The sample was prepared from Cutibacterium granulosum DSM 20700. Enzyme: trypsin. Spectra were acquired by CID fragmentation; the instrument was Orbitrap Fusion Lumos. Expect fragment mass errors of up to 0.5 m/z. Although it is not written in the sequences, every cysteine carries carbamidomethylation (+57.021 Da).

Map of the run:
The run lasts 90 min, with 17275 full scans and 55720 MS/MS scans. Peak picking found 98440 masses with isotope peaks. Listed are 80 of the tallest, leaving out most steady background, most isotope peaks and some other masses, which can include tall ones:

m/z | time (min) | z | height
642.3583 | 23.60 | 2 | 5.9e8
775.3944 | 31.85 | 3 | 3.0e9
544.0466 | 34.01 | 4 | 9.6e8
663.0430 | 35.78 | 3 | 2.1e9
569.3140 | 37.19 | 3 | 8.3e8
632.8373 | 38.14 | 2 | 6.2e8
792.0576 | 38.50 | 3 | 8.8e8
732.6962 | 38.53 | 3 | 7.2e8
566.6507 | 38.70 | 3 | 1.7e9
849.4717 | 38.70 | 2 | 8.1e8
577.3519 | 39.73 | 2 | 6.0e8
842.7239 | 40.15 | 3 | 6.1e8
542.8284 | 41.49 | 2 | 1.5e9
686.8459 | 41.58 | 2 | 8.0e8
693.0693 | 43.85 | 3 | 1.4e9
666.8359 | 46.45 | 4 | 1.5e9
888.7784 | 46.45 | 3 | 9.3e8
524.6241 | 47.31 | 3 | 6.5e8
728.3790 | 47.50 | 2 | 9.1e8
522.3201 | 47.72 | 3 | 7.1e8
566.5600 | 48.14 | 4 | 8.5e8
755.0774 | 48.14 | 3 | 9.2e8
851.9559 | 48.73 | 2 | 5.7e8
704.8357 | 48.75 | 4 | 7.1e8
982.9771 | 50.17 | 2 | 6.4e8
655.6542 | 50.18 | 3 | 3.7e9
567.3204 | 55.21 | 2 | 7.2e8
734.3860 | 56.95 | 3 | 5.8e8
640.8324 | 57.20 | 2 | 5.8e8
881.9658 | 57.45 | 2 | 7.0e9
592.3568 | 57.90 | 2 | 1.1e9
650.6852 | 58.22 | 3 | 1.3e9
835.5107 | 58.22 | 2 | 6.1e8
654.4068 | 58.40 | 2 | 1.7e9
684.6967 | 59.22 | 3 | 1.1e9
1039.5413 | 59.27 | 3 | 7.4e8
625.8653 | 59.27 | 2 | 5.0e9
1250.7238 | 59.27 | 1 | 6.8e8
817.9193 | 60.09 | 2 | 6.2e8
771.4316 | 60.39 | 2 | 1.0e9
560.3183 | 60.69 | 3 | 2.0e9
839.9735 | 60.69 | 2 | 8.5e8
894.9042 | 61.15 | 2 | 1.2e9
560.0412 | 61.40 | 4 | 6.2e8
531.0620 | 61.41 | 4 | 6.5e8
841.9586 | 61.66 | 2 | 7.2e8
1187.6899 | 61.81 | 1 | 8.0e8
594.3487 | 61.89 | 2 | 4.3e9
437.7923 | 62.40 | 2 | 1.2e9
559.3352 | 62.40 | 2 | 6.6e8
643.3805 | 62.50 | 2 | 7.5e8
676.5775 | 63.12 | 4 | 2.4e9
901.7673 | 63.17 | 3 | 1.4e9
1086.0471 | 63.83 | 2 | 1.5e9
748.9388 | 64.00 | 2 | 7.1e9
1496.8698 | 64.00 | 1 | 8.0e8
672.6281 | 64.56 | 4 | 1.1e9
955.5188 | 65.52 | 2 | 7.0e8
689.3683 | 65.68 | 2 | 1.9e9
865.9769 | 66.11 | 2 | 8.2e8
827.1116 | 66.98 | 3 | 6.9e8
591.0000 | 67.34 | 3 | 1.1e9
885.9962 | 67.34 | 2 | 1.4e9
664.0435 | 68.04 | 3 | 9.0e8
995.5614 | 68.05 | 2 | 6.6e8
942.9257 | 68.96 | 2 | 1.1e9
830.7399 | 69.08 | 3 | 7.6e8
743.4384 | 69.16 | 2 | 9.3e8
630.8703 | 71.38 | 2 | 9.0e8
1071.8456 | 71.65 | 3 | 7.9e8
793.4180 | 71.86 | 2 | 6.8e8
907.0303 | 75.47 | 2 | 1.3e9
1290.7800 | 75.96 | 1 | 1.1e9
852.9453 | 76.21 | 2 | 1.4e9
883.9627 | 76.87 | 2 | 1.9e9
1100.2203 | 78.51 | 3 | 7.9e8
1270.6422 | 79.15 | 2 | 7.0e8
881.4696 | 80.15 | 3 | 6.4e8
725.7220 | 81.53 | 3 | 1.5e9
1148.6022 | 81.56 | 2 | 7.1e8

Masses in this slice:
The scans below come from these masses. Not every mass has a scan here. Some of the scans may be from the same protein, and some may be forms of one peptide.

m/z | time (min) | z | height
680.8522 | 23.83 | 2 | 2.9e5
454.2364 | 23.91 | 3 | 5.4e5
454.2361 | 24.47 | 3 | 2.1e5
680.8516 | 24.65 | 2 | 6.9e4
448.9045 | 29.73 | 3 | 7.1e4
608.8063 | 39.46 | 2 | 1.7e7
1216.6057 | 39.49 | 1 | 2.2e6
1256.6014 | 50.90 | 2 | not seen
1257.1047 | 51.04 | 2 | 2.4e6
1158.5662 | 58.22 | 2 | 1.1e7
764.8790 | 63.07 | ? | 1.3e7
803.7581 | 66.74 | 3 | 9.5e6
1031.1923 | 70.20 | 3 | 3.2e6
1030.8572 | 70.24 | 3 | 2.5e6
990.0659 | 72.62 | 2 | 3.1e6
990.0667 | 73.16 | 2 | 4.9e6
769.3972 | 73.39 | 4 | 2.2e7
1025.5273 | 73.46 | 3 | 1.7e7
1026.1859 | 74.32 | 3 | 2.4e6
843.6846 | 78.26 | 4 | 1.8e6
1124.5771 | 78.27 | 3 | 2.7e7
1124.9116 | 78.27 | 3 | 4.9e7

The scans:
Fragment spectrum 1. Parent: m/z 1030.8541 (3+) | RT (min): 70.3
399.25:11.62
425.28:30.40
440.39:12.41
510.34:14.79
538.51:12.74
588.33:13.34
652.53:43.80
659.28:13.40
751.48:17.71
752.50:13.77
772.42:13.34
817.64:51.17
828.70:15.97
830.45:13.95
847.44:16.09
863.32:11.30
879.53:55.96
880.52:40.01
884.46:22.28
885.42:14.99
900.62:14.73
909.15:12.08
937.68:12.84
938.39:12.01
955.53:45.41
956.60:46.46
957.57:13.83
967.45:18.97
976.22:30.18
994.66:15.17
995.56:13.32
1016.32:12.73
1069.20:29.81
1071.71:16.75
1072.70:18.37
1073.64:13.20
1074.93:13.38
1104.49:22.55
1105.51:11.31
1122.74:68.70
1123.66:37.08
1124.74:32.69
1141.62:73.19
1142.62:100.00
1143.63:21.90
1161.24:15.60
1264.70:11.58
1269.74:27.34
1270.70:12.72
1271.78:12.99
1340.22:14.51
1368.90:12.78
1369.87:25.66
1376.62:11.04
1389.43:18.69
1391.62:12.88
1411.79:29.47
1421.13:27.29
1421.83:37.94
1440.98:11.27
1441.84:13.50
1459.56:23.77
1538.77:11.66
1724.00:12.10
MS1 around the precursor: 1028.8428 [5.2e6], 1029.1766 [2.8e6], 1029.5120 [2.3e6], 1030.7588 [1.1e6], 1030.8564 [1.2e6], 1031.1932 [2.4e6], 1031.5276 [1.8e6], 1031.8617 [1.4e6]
Best match: HLGSDFNLAWPTAQIAVM(ox)GADGAVNILHR
ID confidence: high, 90%
From: Methylmalonyl-CoA carboxyltransferase (L860_02250, A0A9X5LUY7)
Fragment ions: y3 = 425.28 | y4 = 538.51 | y5 = 652.53 | y6 = 751.48 | y8 = 879.53 | y8++ = 440.39 | y9 = 994.66 | y11 = 1122.74 | y12 = 1269.74 | y13 = 1368.90 | y27++ = 1421.13 | b5 = 510.34 | b8 = 884.46 | b9 = 955.53 | b10 = 1141.62 | b14 = 1538.77 | y27-H2O++ = 1411.79 | b15-H2O++ = 817.64 | y8 13C = 880.52 | b8 13C = 885.42 | y11 13C = 1123.66 | y12 13C = 1270.70

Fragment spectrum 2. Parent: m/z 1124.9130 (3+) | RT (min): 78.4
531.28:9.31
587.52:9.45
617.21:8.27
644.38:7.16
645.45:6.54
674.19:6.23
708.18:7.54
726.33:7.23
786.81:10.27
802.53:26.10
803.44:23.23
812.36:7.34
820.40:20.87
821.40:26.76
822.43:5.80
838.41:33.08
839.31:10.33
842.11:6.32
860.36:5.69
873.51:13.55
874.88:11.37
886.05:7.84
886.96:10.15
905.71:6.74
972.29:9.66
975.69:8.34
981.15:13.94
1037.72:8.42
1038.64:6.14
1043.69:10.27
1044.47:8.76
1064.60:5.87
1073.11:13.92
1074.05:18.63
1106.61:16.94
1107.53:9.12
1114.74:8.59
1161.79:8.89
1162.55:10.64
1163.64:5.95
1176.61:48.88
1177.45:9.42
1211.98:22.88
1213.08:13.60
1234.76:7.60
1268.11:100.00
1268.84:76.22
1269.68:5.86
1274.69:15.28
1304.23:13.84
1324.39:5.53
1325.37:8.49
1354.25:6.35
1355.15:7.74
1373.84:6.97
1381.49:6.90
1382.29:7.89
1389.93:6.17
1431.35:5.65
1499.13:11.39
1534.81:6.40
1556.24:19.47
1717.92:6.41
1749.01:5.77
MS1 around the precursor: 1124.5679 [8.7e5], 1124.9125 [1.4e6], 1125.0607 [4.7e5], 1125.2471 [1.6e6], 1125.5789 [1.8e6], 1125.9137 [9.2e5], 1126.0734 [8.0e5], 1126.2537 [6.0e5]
Best match: TCDSFNIPILTFVDTPGFLPGVGQEHAGIIR selected as M+1
ID confidence: moderate, 75%
Lower-ranked matches: TCDSFNIPILTFVDTPGFLPGVGQ(deam)EHAGIIR [very low, 10%]
From: Methylmalonyl-CoA carboxyltransferase (L860_02250, A0A9X5LUY7)
Fragment ions under the best match: y17 = 1749.01 | y17++ = 874.88 | y22++ = 1162.55 | y24++ = 1268.11 | y25++ = 1324.39 | y26++ = 1381.49 | y29++ = 1556.24 | y29+++ = 1037.72 | b7 = 838.41 | b10 = 1161.79 | b6-NH3 = 708.18 | b7-H2O = 820.40 | b7-NH3 = 821.40 | b7-NH3 13C = 822.43 | b7 13C = 839.31

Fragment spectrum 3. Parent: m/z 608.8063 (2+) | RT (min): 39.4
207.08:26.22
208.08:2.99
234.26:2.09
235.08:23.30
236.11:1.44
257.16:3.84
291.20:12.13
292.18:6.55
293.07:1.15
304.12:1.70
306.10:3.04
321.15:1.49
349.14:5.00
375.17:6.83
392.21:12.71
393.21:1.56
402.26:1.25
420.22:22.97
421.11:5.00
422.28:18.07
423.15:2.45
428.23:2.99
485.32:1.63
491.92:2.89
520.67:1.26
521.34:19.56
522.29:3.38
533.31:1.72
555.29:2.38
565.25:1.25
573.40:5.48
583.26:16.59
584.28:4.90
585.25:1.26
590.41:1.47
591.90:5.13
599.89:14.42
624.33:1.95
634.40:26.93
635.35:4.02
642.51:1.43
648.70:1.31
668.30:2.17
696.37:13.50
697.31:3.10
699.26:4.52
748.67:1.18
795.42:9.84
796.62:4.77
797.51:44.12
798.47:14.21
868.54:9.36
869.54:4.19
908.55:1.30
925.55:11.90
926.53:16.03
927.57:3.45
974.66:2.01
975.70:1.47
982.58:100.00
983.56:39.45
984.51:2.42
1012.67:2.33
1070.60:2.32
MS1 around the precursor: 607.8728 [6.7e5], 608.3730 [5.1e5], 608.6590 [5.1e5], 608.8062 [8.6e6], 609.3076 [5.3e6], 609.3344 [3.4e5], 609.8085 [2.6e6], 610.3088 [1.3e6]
Best match: AYGGAYIVMGSK
ID confidence: very high, 99%
From: Methylmalonyl-CoA carboxyltransferase (L860_02250, A0A9X5LUY7)
Fragment ions: y2 = 234.26 | y3 = 291.20 | y4 = 422.28 | y5 = 521.34 | y6 = 634.40 | y7 = 797.51 | y8 = 868.54 | y9 = 925.55 | y10 = 982.58 | y10++ = 491.92 | y11++ = 573.40 | b2 = 235.08 | b3 = 292.18 | b4 = 349.14 | b5 = 420.22 | b6 = 583.26 | b7 = 696.37 | b8 = 795.42 | b9 = 926.53 | b11 = 1070.60 | b5-H2O = 402.26 | b6-H2O = 565.25 | a2 = 207.08 | a5 = 392.21 | a6 = 555.29 | a7 = 668.30 | parent-H2O++ = 599.89 | b5 13C = 421.11 | y4 13C = 423.15 | y5 13C = 522.29 | b6 13C = 584.28 | y6 13C = 635.35 | b7 13C = 697.31 | y7 13C = 798.47 | y8 13C = 869.54 | b9 13C = 927.57

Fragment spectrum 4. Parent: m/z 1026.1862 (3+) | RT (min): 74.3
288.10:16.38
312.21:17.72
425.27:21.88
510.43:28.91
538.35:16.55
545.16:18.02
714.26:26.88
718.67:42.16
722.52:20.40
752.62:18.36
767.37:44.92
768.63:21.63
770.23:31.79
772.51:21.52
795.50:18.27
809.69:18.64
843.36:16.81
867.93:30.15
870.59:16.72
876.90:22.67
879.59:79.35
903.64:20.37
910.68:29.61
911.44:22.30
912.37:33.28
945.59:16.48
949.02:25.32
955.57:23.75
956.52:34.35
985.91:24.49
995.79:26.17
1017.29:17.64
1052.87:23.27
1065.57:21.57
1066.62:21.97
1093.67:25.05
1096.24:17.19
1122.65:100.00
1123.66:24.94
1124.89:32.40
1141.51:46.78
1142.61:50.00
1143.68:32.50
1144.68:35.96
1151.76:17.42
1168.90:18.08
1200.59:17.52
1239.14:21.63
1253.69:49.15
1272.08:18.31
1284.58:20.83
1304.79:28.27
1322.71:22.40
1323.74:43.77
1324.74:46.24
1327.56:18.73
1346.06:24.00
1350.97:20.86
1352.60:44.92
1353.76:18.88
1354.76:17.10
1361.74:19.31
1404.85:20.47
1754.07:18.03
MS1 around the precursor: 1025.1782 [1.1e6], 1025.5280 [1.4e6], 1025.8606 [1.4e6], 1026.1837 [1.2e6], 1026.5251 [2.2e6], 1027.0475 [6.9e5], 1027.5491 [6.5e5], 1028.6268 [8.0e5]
Best match: HLGSDFN(deam)LAWPTAQ(deam)IAVMGADGAVNILHR
ID confidence: low, 50%
Lower-ranked matches: HLGSDFN(deam)LAWPTAQIAVMGADGAVNILHR selected as M+1 [low, 50%]
From: Methylmalonyl-CoA carboxyltransferase (L860_02250, A0A9X5LUY7)
Fragment ions under the best match: y2 = 312.21 | y3 = 425.27 | y4 = 538.35 | y8 = 879.59 | y10 = 1065.57 | y11 = 1122.65 | y12 = 1253.69 | y13 = 1352.60 | y24++ = 1284.58 | b5 = 510.43 | b7 = 772.51 | b9 = 956.52 | b10 = 1142.61 | b17++ = 912.37 | y18-H2O++ = 910.68 | y27-H2O++ = 1404.85 | b12-H2O = 1322.71 | b17-H2O++ = 903.64 | y11 13C = 1123.66 | b10 13C = 1143.68 | y13 13C = 1353.76

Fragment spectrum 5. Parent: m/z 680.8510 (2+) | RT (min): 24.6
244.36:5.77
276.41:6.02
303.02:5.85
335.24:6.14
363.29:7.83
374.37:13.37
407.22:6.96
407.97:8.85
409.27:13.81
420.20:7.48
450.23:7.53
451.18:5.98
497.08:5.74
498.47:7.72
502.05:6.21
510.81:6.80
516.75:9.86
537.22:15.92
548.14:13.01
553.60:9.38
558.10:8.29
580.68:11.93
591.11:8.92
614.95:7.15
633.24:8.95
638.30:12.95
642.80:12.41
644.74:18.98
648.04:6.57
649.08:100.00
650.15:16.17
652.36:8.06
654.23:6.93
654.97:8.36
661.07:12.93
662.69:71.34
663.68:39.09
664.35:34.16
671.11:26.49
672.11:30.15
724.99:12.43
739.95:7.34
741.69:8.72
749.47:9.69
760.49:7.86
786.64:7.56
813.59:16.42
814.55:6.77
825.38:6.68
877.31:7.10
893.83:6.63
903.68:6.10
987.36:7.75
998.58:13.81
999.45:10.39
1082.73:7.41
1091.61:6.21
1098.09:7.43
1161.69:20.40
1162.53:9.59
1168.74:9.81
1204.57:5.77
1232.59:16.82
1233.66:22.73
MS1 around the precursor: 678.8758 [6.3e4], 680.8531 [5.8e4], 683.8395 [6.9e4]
Best match: KAYGGAYIVM(ox)GSK
ID confidence: very high, 99%
From: Methylmalonyl-CoA carboxyltransferase (L860_02250, A0A9X5LUY7)
Fragment ions: y5 = 537.22 | y7 = 813.59 | y7++ = 407.22 | y10 = 998.58 | y11 = 1161.69 | y12 = 1232.59 | b3 = 363.29 | b6 = 548.14 | y6-NH3 = 633.24 | a3 = 335.24 | parent-H2O++ = 672.11 | y7 13C = 814.55 | y10 13C = 999.45 | y11 13C = 1162.53

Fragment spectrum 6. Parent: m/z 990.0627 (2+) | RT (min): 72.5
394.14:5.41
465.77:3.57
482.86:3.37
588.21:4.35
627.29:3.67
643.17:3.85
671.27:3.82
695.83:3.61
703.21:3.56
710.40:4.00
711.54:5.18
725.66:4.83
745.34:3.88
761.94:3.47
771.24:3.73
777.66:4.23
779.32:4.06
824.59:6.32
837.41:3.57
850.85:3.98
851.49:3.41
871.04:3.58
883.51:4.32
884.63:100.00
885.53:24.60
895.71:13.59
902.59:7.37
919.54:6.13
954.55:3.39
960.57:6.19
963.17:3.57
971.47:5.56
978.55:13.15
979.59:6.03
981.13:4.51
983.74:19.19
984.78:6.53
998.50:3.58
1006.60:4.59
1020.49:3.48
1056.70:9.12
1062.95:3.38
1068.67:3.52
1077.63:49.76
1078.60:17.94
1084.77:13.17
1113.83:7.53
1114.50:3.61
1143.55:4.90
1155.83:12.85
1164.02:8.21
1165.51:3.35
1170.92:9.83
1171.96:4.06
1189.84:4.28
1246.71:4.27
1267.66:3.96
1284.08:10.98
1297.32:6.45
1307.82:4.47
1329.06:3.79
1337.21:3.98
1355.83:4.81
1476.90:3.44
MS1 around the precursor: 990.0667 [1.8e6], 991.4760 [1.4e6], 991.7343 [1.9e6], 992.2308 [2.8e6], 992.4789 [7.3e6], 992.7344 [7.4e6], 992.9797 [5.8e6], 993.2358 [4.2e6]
Best match: LIYAYAEATVPLVTVVTR
ID confidence: high, 90%
From: Methylmalonyl-CoA carboxyltransferase (L860_02250, A0A9X5LUY7)
Fragment ions: y8 = 884.63 | y9 = 983.74 | y10 = 1084.77 | y11 = 1155.83 | y13 = 1355.83 | b7 = 824.59 | b8 = 895.71 | b9-H2O = 978.55 | b10-H2O = 1077.63 | parent-H2O++ = 981.13 | y8 13C = 885.53 | b9-H2O 13C = 979.59 | y9 13C = 984.78 | b10-H2O 13C = 1078.60

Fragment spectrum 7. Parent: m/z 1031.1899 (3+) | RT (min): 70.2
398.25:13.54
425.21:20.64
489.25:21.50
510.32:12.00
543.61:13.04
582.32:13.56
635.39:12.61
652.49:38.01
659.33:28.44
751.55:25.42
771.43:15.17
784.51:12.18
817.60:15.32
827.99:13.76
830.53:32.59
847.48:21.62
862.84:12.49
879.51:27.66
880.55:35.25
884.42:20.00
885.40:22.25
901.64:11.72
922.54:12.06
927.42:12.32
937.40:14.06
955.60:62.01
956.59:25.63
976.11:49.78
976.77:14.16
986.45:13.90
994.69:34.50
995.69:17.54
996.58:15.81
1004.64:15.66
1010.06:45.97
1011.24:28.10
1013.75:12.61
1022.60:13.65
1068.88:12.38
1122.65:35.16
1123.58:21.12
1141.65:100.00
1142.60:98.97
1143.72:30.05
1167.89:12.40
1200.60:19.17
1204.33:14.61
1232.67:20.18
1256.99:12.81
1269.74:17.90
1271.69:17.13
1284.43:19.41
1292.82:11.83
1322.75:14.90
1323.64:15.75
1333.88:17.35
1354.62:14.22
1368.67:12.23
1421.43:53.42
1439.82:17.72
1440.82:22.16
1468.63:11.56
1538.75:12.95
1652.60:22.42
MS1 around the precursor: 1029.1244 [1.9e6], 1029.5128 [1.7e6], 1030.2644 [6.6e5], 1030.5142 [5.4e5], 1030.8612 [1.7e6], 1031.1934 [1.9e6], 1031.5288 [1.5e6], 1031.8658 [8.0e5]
Compared with scan 1, the neutral mass is about 1.01 Da heavier. The peaks in common include that scan's y5, y6, y8, y9, y11, y12, y13 and y27++.
Best match: HLGSDFNLAWPTAQ(deam)IAVM(ox)GADGAVNILHR
ID confidence: moderate, 80%
From: Methylmalonyl-CoA carboxyltransferase (L860_02250, A0A9X5LUY7), if the peptide is right
Fragment ions: y3 = 425.21 | y5 = 652.49 | y6 = 751.55 | y8 = 879.51 | y9 = 994.69 | y11 = 1122.65 | y12 = 1269.74 | y13 = 1368.67 | y14 = 1439.82 | y19++ = 976.11 | y27++ = 1421.43 | b5 = 510.32 | b7 = 771.43 | b8 = 884.42 | b9 = 955.60 | b10 = 1141.65 | b16++ = 862.84 | b12-NH3 = 1322.75 | y12++ or y5-NH3 = 635.39 | y18++ or a9 = 927.42 | b9 13C = 956.59 | y9 13C = 995.69

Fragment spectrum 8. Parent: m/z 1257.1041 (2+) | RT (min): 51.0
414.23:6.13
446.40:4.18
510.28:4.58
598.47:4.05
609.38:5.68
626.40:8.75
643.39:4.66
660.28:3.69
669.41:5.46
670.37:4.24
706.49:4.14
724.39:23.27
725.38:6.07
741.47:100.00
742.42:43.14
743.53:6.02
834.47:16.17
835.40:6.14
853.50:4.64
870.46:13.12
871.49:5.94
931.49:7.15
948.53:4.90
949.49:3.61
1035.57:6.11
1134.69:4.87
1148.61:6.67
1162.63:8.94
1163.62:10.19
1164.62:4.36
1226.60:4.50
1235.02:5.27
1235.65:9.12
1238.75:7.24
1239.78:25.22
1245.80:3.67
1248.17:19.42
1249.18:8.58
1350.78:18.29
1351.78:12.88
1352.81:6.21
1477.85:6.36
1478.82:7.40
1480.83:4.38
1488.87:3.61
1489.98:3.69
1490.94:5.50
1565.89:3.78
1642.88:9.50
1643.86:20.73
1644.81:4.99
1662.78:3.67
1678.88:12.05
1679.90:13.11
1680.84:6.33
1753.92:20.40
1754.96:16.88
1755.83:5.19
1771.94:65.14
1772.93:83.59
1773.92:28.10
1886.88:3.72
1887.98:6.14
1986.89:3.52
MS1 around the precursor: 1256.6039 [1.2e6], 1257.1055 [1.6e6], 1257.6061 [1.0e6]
Best match: RQELVDEYETTLSNPYQAAER selected as M+1
ID confidence: very high, 99%
From: Methylmalonyl-CoA carboxyltransferase (L860_02250, A0A9X5LUY7)
Fragment ions: y4 = 446.40 | y7 = 834.47 | y8 = 948.53 | y9 = 1035.57 | y10 = 1148.61 | y12 = 1350.78 | y14 = 1642.88 | y15 = 1771.94 | y16 = 1886.88 | b3 = 414.23 | b5 = 626.40 | b6 = 741.47 | b7 = 870.46 | b9 = 1162.63 | b12 = 1477.85 | b14 = 1678.88 | y8-NH3 = 931.49 | y15-H2O = 1753.92 | b4-NH3 = 510.28 | b5-NH3 = 609.38 | b6-NH3 = 724.39 | b7-NH3 = 853.50 | b10-H2O = 1245.80 | a5 = 598.47 | a9 = 1134.69 | a10 = 1235.65 | b6-NH3 13C = 725.38 | b6 13C = 742.42 | y7 13C = 835.40 | b7 13C = 871.49 | y8 13C = 949.49 | y12 13C = 1351.78 | b14 13C = 1679.90 | y15-H2O 13C = 1754.96 | y15 13C = 1772.93

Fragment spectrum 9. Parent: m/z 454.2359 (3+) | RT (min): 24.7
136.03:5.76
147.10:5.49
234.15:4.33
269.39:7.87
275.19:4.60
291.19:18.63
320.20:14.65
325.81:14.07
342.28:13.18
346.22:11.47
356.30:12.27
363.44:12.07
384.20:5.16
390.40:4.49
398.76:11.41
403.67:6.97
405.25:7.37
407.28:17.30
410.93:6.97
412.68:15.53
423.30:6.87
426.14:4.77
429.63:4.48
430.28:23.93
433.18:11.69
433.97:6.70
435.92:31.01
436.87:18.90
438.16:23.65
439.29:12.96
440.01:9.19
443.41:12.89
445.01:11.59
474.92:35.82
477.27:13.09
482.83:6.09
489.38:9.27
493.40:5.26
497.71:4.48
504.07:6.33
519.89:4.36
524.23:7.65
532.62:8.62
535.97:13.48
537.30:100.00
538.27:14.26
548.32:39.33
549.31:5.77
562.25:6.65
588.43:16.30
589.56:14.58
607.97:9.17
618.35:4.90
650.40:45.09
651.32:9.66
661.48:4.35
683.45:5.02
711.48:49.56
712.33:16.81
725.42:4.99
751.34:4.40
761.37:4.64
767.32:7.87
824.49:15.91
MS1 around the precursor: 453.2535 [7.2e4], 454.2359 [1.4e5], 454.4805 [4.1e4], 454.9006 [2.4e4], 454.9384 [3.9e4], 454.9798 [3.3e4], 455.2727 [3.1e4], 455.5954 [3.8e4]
The same neutral mass as scan 5, at another charge and at about the same time. The peaks in common include scan 5's b6, y5 and y7++.
Best match: KAYGGAYIVM(ox)GSK
ID confidence: very high, 99%
From: Methylmalonyl-CoA carboxyltransferase (L860_02250, A0A9X5LUY7)
Fragment ions: y1 = 147.10 | y2 = 234.15 | y3 = 291.19 | y4 = 438.16 | y5 = 537.30 | y6 = 650.40 | y6++ = 325.81 | y7++ = 407.28 | b5 = 477.27 | b6 = 548.32 | b7 = 711.48 | b7++ = 356.30 | b8 = 824.49 | b8++ = 412.68 | b10++ = 535.97 | b3-NH3 = 346.22 | b12++ or y12-H2O++ = 607.97 | Y immonium = 136.03 | y5 13C = 538.27 | b6 13C = 549.31 | y6 13C = 651.32 | b7 13C = 712.33

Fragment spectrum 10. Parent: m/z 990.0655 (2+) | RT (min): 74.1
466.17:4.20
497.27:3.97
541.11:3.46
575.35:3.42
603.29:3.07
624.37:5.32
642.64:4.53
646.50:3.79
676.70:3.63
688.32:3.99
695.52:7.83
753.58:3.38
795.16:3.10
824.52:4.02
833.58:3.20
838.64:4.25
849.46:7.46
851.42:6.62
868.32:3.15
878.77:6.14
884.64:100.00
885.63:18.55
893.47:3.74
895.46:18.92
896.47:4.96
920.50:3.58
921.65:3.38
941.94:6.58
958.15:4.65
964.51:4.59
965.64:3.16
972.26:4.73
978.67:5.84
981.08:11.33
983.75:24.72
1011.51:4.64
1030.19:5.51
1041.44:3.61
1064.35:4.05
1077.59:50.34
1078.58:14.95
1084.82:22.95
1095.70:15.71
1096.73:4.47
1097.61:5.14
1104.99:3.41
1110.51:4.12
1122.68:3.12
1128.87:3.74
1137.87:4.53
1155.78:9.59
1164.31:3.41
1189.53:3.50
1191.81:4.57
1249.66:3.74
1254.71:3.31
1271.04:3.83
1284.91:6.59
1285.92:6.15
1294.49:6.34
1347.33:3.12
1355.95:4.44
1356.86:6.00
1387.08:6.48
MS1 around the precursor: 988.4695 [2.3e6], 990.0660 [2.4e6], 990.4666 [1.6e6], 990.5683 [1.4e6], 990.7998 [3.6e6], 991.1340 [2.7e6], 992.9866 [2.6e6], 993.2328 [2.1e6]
The same precursor as scan 6, but 2 min later. The peaks in common include that scan's b7, b8, y8, y9, y10, y11 and y13.
Best match: LIYAYAEATVPLVTVVTR
ID confidence: high, 90%
From: Methylmalonyl-CoA carboxyltransferase (L860_02250, A0A9X5LUY7)
Fragment ions: y8 = 884.64 | y9 = 983.75 | y10 = 1084.82 | y11 = 1155.78 | y12 = 1284.91 | y13 = 1355.95 | b5 = 624.37 | b6 = 695.52 | b7 = 824.52 | b8 = 895.46 | b10 = 1095.70 | y11-H2O = 1137.87 | b9-H2O = 978.67 | b10-H2O = 1077.59 | parent-H2O++ = 981.08 | y8 13C = 885.63 | b8 13C = 896.47 | b10-H2O 13C = 1078.58 | b10 13C = 1096.73 | y12 13C = 1285.92

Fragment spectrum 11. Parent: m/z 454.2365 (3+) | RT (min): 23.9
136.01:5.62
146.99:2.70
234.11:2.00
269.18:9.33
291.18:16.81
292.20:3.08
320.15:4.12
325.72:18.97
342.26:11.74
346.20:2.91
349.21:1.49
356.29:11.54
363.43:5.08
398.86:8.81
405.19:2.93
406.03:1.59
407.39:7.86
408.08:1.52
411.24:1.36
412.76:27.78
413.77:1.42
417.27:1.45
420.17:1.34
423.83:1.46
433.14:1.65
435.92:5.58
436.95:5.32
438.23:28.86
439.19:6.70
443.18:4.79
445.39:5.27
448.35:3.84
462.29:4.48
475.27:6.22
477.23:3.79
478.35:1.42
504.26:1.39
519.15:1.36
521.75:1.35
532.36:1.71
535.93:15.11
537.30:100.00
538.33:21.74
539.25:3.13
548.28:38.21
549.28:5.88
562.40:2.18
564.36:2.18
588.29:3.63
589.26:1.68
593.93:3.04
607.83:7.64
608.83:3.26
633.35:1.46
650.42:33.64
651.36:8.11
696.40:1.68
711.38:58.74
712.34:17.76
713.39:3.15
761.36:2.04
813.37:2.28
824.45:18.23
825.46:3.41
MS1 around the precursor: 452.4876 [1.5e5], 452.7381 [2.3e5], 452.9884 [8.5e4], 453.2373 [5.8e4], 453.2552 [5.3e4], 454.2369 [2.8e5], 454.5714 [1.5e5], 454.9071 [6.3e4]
The same neutral mass as scan 5, in a different charge state. Shared peaks include that scan's b6, y5, y7 and y7++.
Best match: KAYGGAYIVM(ox)GSK
ID confidence: very high, 99%
From: Methylmalonyl-CoA carboxyltransferase (L860_02250, A0A9X5LUY7)
Fragment ions: y3 = 291.18 | y4 = 438.23 | y5 = 537.30 | y5++ = 269.18 | y6 = 650.42 | y6++ = 325.72 | y7 = 813.37 | y7++ = 407.39 | b5 = 477.23 | b6 = 548.28 | b7 = 711.38 | b7++ = 356.29 | b8 = 824.45 | b8++ = 412.76 | b10++ = 535.93 | b11++ = 564.36 | b3-NH3 = 346.20 | Y immonium = 136.01 | y4 13C = 439.19 | b5 13C = 478.35 | y5 13C = 538.33 | b6 13C = 549.28 | y6 13C = 651.36 | b7 13C = 712.34 | b8 13C = 825.46

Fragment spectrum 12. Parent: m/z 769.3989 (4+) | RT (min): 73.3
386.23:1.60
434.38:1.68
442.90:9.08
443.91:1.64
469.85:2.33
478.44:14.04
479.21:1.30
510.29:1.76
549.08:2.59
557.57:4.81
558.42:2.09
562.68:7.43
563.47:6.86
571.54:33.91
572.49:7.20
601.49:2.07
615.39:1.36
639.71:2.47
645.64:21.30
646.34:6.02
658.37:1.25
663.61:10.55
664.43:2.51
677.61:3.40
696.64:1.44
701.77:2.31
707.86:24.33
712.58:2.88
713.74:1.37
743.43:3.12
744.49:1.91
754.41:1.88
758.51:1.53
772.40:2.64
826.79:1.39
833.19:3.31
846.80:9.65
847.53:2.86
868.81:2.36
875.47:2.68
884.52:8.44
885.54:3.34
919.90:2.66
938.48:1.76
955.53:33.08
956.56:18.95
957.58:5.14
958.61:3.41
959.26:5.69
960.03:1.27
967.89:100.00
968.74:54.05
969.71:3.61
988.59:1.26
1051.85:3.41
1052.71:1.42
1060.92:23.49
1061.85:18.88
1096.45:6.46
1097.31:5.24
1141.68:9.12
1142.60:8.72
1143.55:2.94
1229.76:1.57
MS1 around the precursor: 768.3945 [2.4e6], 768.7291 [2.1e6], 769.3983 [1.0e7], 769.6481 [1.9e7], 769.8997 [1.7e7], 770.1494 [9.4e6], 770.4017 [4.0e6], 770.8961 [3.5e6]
Relative to scan 1, this peptide measures about 15.97 Da lighter. The peaks in common include scan 1's b8, b9 and b10.
Best match: HLGSDFNLAWPTAQIAVMGADGAVNILHR
ID confidence: high, 90%
From: Methylmalonyl-CoA carboxyltransferase (L860_02250, A0A9X5LUY7)
Fragment ions: y14++ = 712.58 | y16++ = 833.19 | y17++ = 868.81 | y19+++ = 645.64 | y20++ = 1060.92 | y20+++ = 707.86 | y21++ = 1096.45 | b8 = 884.52 | b8++ = 442.90 | b9 = 955.53 | b9++ = 478.44 | b10 = 1141.68 | b10++ = 571.54 | a7 = 743.43 | y19++ or b28+++ = 967.89 | b8 13C = 885.54 | b9 13C = 956.56

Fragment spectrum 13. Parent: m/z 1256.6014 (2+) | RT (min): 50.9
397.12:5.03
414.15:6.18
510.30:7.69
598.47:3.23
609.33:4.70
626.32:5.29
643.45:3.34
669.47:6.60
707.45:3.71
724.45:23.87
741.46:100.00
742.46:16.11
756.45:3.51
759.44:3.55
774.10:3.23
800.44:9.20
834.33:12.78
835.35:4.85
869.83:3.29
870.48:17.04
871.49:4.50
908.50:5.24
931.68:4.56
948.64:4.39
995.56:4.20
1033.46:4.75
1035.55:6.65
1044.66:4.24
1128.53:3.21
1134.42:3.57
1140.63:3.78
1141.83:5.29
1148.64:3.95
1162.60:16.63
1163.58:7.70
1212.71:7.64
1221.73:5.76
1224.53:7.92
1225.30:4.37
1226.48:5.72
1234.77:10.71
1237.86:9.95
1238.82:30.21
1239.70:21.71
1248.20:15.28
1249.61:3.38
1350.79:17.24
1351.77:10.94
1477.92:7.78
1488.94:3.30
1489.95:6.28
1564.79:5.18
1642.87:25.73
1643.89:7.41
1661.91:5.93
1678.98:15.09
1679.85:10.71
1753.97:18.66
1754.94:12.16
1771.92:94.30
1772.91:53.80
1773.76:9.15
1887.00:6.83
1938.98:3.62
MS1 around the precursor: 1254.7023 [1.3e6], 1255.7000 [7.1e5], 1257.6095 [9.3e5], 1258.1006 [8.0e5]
Best match: RQELVDEYETTLSNPYQAAER
ID confidence: very high, 99%
From: Methylmalonyl-CoA carboxyltransferase (L860_02250, A0A9X5LUY7)
Fragment ions: y7 = 834.33 | y8 = 948.64 | y9 = 1035.55 | y10 = 1148.64 | y11 = 1249.61 | y12 = 1350.79 | y14 = 1642.87 | y15 = 1771.92 | y16 = 1887.00 | b3 = 414.15 | b5 = 626.32 | b6 = 741.46 | b7 = 870.48 | b8 = 1033.46 | b9 = 1162.60 | b12 = 1477.92 | b13 = 1564.79 | b14 = 1678.98 | b16 = 1938.98 | y15-H2O = 1753.97 | b3-NH3 = 397.12 | b4-NH3 = 510.30 | b5-NH3 = 609.33 | b6-NH3 = 724.45 | b14-NH3 = 1661.91 | a5 = 598.47 | b6 13C = 742.46 | y7 13C = 835.35 | b7 13C = 871.49 | b9 13C = 1163.58 | y12 13C = 1351.77 | y14 13C = 1643.89 | b14 13C = 1679.85 | y15-H2O 13C = 1754.94 | y15 13C = 1772.91

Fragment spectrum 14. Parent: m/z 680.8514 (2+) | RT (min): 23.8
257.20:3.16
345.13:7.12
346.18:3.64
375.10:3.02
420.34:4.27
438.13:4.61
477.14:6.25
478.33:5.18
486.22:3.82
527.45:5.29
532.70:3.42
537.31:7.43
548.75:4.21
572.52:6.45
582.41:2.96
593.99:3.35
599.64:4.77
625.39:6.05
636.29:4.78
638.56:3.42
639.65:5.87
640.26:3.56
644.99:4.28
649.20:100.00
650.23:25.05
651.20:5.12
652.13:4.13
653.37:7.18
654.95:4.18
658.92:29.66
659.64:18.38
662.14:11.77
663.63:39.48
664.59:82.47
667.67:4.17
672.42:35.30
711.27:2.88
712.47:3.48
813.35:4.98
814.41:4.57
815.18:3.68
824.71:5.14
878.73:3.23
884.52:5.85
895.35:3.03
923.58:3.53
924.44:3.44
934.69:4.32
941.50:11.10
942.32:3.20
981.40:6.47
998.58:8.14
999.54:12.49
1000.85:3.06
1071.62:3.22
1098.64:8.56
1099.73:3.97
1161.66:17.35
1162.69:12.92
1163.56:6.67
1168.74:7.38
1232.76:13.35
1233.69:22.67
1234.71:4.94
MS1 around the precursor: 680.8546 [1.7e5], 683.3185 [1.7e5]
The same neutral mass as scan 11, in a different charge state and at about the same time. Shared peaks include that scan's b5, b7, y4, y5 and y7.
Best match: KAYGGAYIVM(ox)GSK
ID confidence: very high, 99%
From: Methylmalonyl-CoA carboxyltransferase (L860_02250, A0A9X5LUY7)
Fragment ions: y4 = 438.13 | y5 = 537.31 | y7 = 813.35 | y8 = 884.52 | y9 = 941.50 | y10 = 998.58 | y11 = 1161.66 | y12 = 1232.76 | b5 = 477.14 | b7 = 711.27 | y10-NH3 = 981.40 | b3-H2O = 345.13 | y9 13C = 942.32 | y11 13C = 1162.69

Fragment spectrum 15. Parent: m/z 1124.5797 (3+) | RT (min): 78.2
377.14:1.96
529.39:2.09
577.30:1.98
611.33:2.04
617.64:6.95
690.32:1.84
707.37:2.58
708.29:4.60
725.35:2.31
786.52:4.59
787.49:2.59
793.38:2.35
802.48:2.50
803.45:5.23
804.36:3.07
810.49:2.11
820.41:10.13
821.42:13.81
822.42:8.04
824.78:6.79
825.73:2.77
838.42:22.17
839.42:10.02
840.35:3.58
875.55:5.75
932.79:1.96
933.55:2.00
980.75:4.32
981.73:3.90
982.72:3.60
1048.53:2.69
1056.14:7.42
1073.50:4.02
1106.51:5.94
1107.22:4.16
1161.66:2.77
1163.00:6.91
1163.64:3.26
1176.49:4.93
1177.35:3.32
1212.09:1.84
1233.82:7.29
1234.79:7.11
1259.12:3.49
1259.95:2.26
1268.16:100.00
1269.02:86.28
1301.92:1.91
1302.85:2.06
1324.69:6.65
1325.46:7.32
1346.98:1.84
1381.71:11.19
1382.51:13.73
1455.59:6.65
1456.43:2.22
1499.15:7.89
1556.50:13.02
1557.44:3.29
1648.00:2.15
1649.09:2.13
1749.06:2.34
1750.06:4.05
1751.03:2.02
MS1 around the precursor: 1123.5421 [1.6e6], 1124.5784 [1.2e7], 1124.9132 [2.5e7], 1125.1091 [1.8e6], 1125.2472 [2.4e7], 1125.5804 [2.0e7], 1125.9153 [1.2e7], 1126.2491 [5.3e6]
Best match: TCDSFNIPILTFVDTPGFLPGVGQEHAGIIR
ID confidence: high, 90%
From: Methylmalonyl-CoA carboxyltransferase (L860_02250, A0A9X5LUY7)
Fragment ions: y5 = 529.39 | y12 = 1233.82 | y16 = 1648.00 | y16++ = 824.78 | y17 = 1749.06 | y24++ = 1268.16 | b3 = 377.14 | b5 = 611.33 | b6 = 725.35 | b7 = 838.42 | b9 = 1048.53 | b10 = 1161.66 | b6-H2O = 707.37 | b6-NH3 = 708.29 | b7-H2O = 820.41 | b7-NH3 = 821.42 | y26++ or a12 = 1381.71 | b7-NH3 13C = 822.42 | b7 13C = 839.42 | y12 13C = 1234.79 | y16 13C = 1649.09

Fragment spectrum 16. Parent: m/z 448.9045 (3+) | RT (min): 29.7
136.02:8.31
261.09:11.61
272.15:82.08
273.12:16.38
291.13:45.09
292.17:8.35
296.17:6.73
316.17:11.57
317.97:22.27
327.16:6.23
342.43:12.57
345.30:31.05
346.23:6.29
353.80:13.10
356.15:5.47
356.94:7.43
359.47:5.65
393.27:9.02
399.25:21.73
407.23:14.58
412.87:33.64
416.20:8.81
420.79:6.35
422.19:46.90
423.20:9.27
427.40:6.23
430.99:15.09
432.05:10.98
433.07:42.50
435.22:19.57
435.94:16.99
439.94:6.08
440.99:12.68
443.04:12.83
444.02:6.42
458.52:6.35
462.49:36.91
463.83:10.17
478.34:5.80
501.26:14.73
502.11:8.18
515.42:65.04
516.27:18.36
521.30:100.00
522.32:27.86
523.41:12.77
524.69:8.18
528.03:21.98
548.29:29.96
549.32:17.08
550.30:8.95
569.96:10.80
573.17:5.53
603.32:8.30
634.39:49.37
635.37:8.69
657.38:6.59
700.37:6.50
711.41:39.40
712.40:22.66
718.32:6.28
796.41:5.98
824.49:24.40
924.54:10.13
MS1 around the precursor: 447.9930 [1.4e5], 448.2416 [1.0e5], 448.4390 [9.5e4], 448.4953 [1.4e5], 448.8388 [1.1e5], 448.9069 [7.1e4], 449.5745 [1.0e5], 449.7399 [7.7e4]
Compared with scan 9, this peptide measures about 15.99 Da lighter. Recurring here: scan 9's b6, b7, b7++, b8, b8++ and y3. Moved by the same mass, divided by the ion's charge: that scan's b10++ to 528.03, y4 to 422.19, y5 to 521.30, y6 to 634.39, y6++ to 317.97.
Best match: KAYGGAYIVMGSK
ID confidence: very high, 99%
From: Methylmalonyl-CoA carboxyltransferase (L860_02250, A0A9X5LUY7)
Fragment ions: y3 = 291.13 | y4 = 422.19 | y5 = 521.30 | y6 = 634.39 | y6++ = 317.97 | y7++ = 399.25 | y8++ = 435.22 | y11++ = 573.17 | b6 = 548.29 | b7 = 711.41 | b7++ = 356.15 | b8 = 824.49 | b8++ = 412.87 | b9++ = 462.49 | b10++ = 528.03 | b3-H2O = 345.30 | parent-H2O+++ = 443.04 | Y immonium = 136.02 | y4 13C = 423.20 | y5 13C = 522.32 | y6 13C = 635.37 | b7 13C = 712.40

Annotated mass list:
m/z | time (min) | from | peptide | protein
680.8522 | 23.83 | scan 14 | KAYGGAYIVM(ox)GSK | Methylmalonyl-CoA carboxyltransferase (A0A9X5LUY7)
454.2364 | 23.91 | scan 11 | KAYGGAYIVM(ox)GSK | Methylmalonyl-CoA carboxyltransferase (A0A9X5LUY7)
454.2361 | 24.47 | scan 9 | KAYGGAYIVM(ox)GSK | Methylmalonyl-CoA carboxyltransferase (A0A9X5LUY7)
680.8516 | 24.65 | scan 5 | KAYGGAYIVM(ox)GSK | Methylmalonyl-CoA carboxyltransferase (A0A9X5LUY7)
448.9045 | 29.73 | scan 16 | KAYGGAYIVMGSK | Methylmalonyl-CoA carboxyltransferase (A0A9X5LUY7)
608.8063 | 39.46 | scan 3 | AYGGAYIVMGSK | Methylmalonyl-CoA carboxyltransferase (A0A9X5LUY7)
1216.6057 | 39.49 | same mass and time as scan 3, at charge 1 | AYGGAYIVMGSK | Methylmalonyl-CoA carboxyltransferase (A0A9X5LUY7)
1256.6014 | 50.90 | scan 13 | RQELVDEYETTLSNPYQAAER | Methylmalonyl-CoA carboxyltransferase (A0A9X5LUY7)
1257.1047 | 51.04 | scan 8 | RQELVDEYETTLSNPYQAAER selected as M+1 | Methylmalonyl-CoA carboxyltransferase (A0A9X5LUY7)
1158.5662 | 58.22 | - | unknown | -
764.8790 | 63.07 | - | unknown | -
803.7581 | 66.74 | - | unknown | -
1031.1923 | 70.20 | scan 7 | HLGSDFNLAWPTAQ(deam)IAVM(ox)GADGAVNILHR (uncertain) | Methylmalonyl-CoA carboxyltransferase (A0A9X5LUY7), if the peptide is right
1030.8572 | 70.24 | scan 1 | HLGSDFNLAWPTAQIAVM(ox)GADGAVNILHR | Methylmalonyl-CoA carboxyltransferase (A0A9X5LUY7)
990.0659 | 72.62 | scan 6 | LIYAYAEATVPLVTVVTR | Methylmalonyl-CoA carboxyltransferase (A0A9X5LUY7)
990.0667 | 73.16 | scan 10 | LIYAYAEATVPLVTVVTR | Methylmalonyl-CoA carboxyltransferase (A0A9X5LUY7)
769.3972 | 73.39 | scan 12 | HLGSDFNLAWPTAQIAVMGADGAVNILHR | Methylmalonyl-CoA carboxyltransferase (A0A9X5LUY7)
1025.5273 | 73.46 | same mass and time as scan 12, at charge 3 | HLGSDFNLAWPTAQIAVMGADGAVNILHR | Methylmalonyl-CoA carboxyltransferase (A0A9X5LUY7)
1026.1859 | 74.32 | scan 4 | HLGSDFN(deam)LAWPTAQ(deam)IAVMGADGAVNILHR (modification uncertain) | Methylmalonyl-CoA carboxyltransferase (A0A9X5LUY7)
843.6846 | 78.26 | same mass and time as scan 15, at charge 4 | TCDSFNIPILTFVDTPGFLPGVGQEHAGIIR | Methylmalonyl-CoA carboxyltransferase (A0A9X5LUY7)
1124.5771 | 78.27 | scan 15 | TCDSFNIPILTFVDTPGFLPGVGQEHAGIIR | Methylmalonyl-CoA carboxyltransferase (A0A9X5LUY7)
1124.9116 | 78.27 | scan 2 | TCDSFNIPILTFVDTPGFLPGVGQEHAGIIR selected as M+1 (uncertain) | Methylmalonyl-CoA carboxyltransferase (A0A9X5LUY7)

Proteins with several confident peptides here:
- Scans 1, 2, 3, 4, 5, 6, 8, 9, 10, 11, 12, 13, 14, 15 and 16: 6 peptides of Methylmalonyl-CoA carboxyltransferase (L860_02250, A0A9X5LUY7). These scans cover residues 358-388, 393-452 and 465-485 of its 525 residues. Scan 7 may belong here too.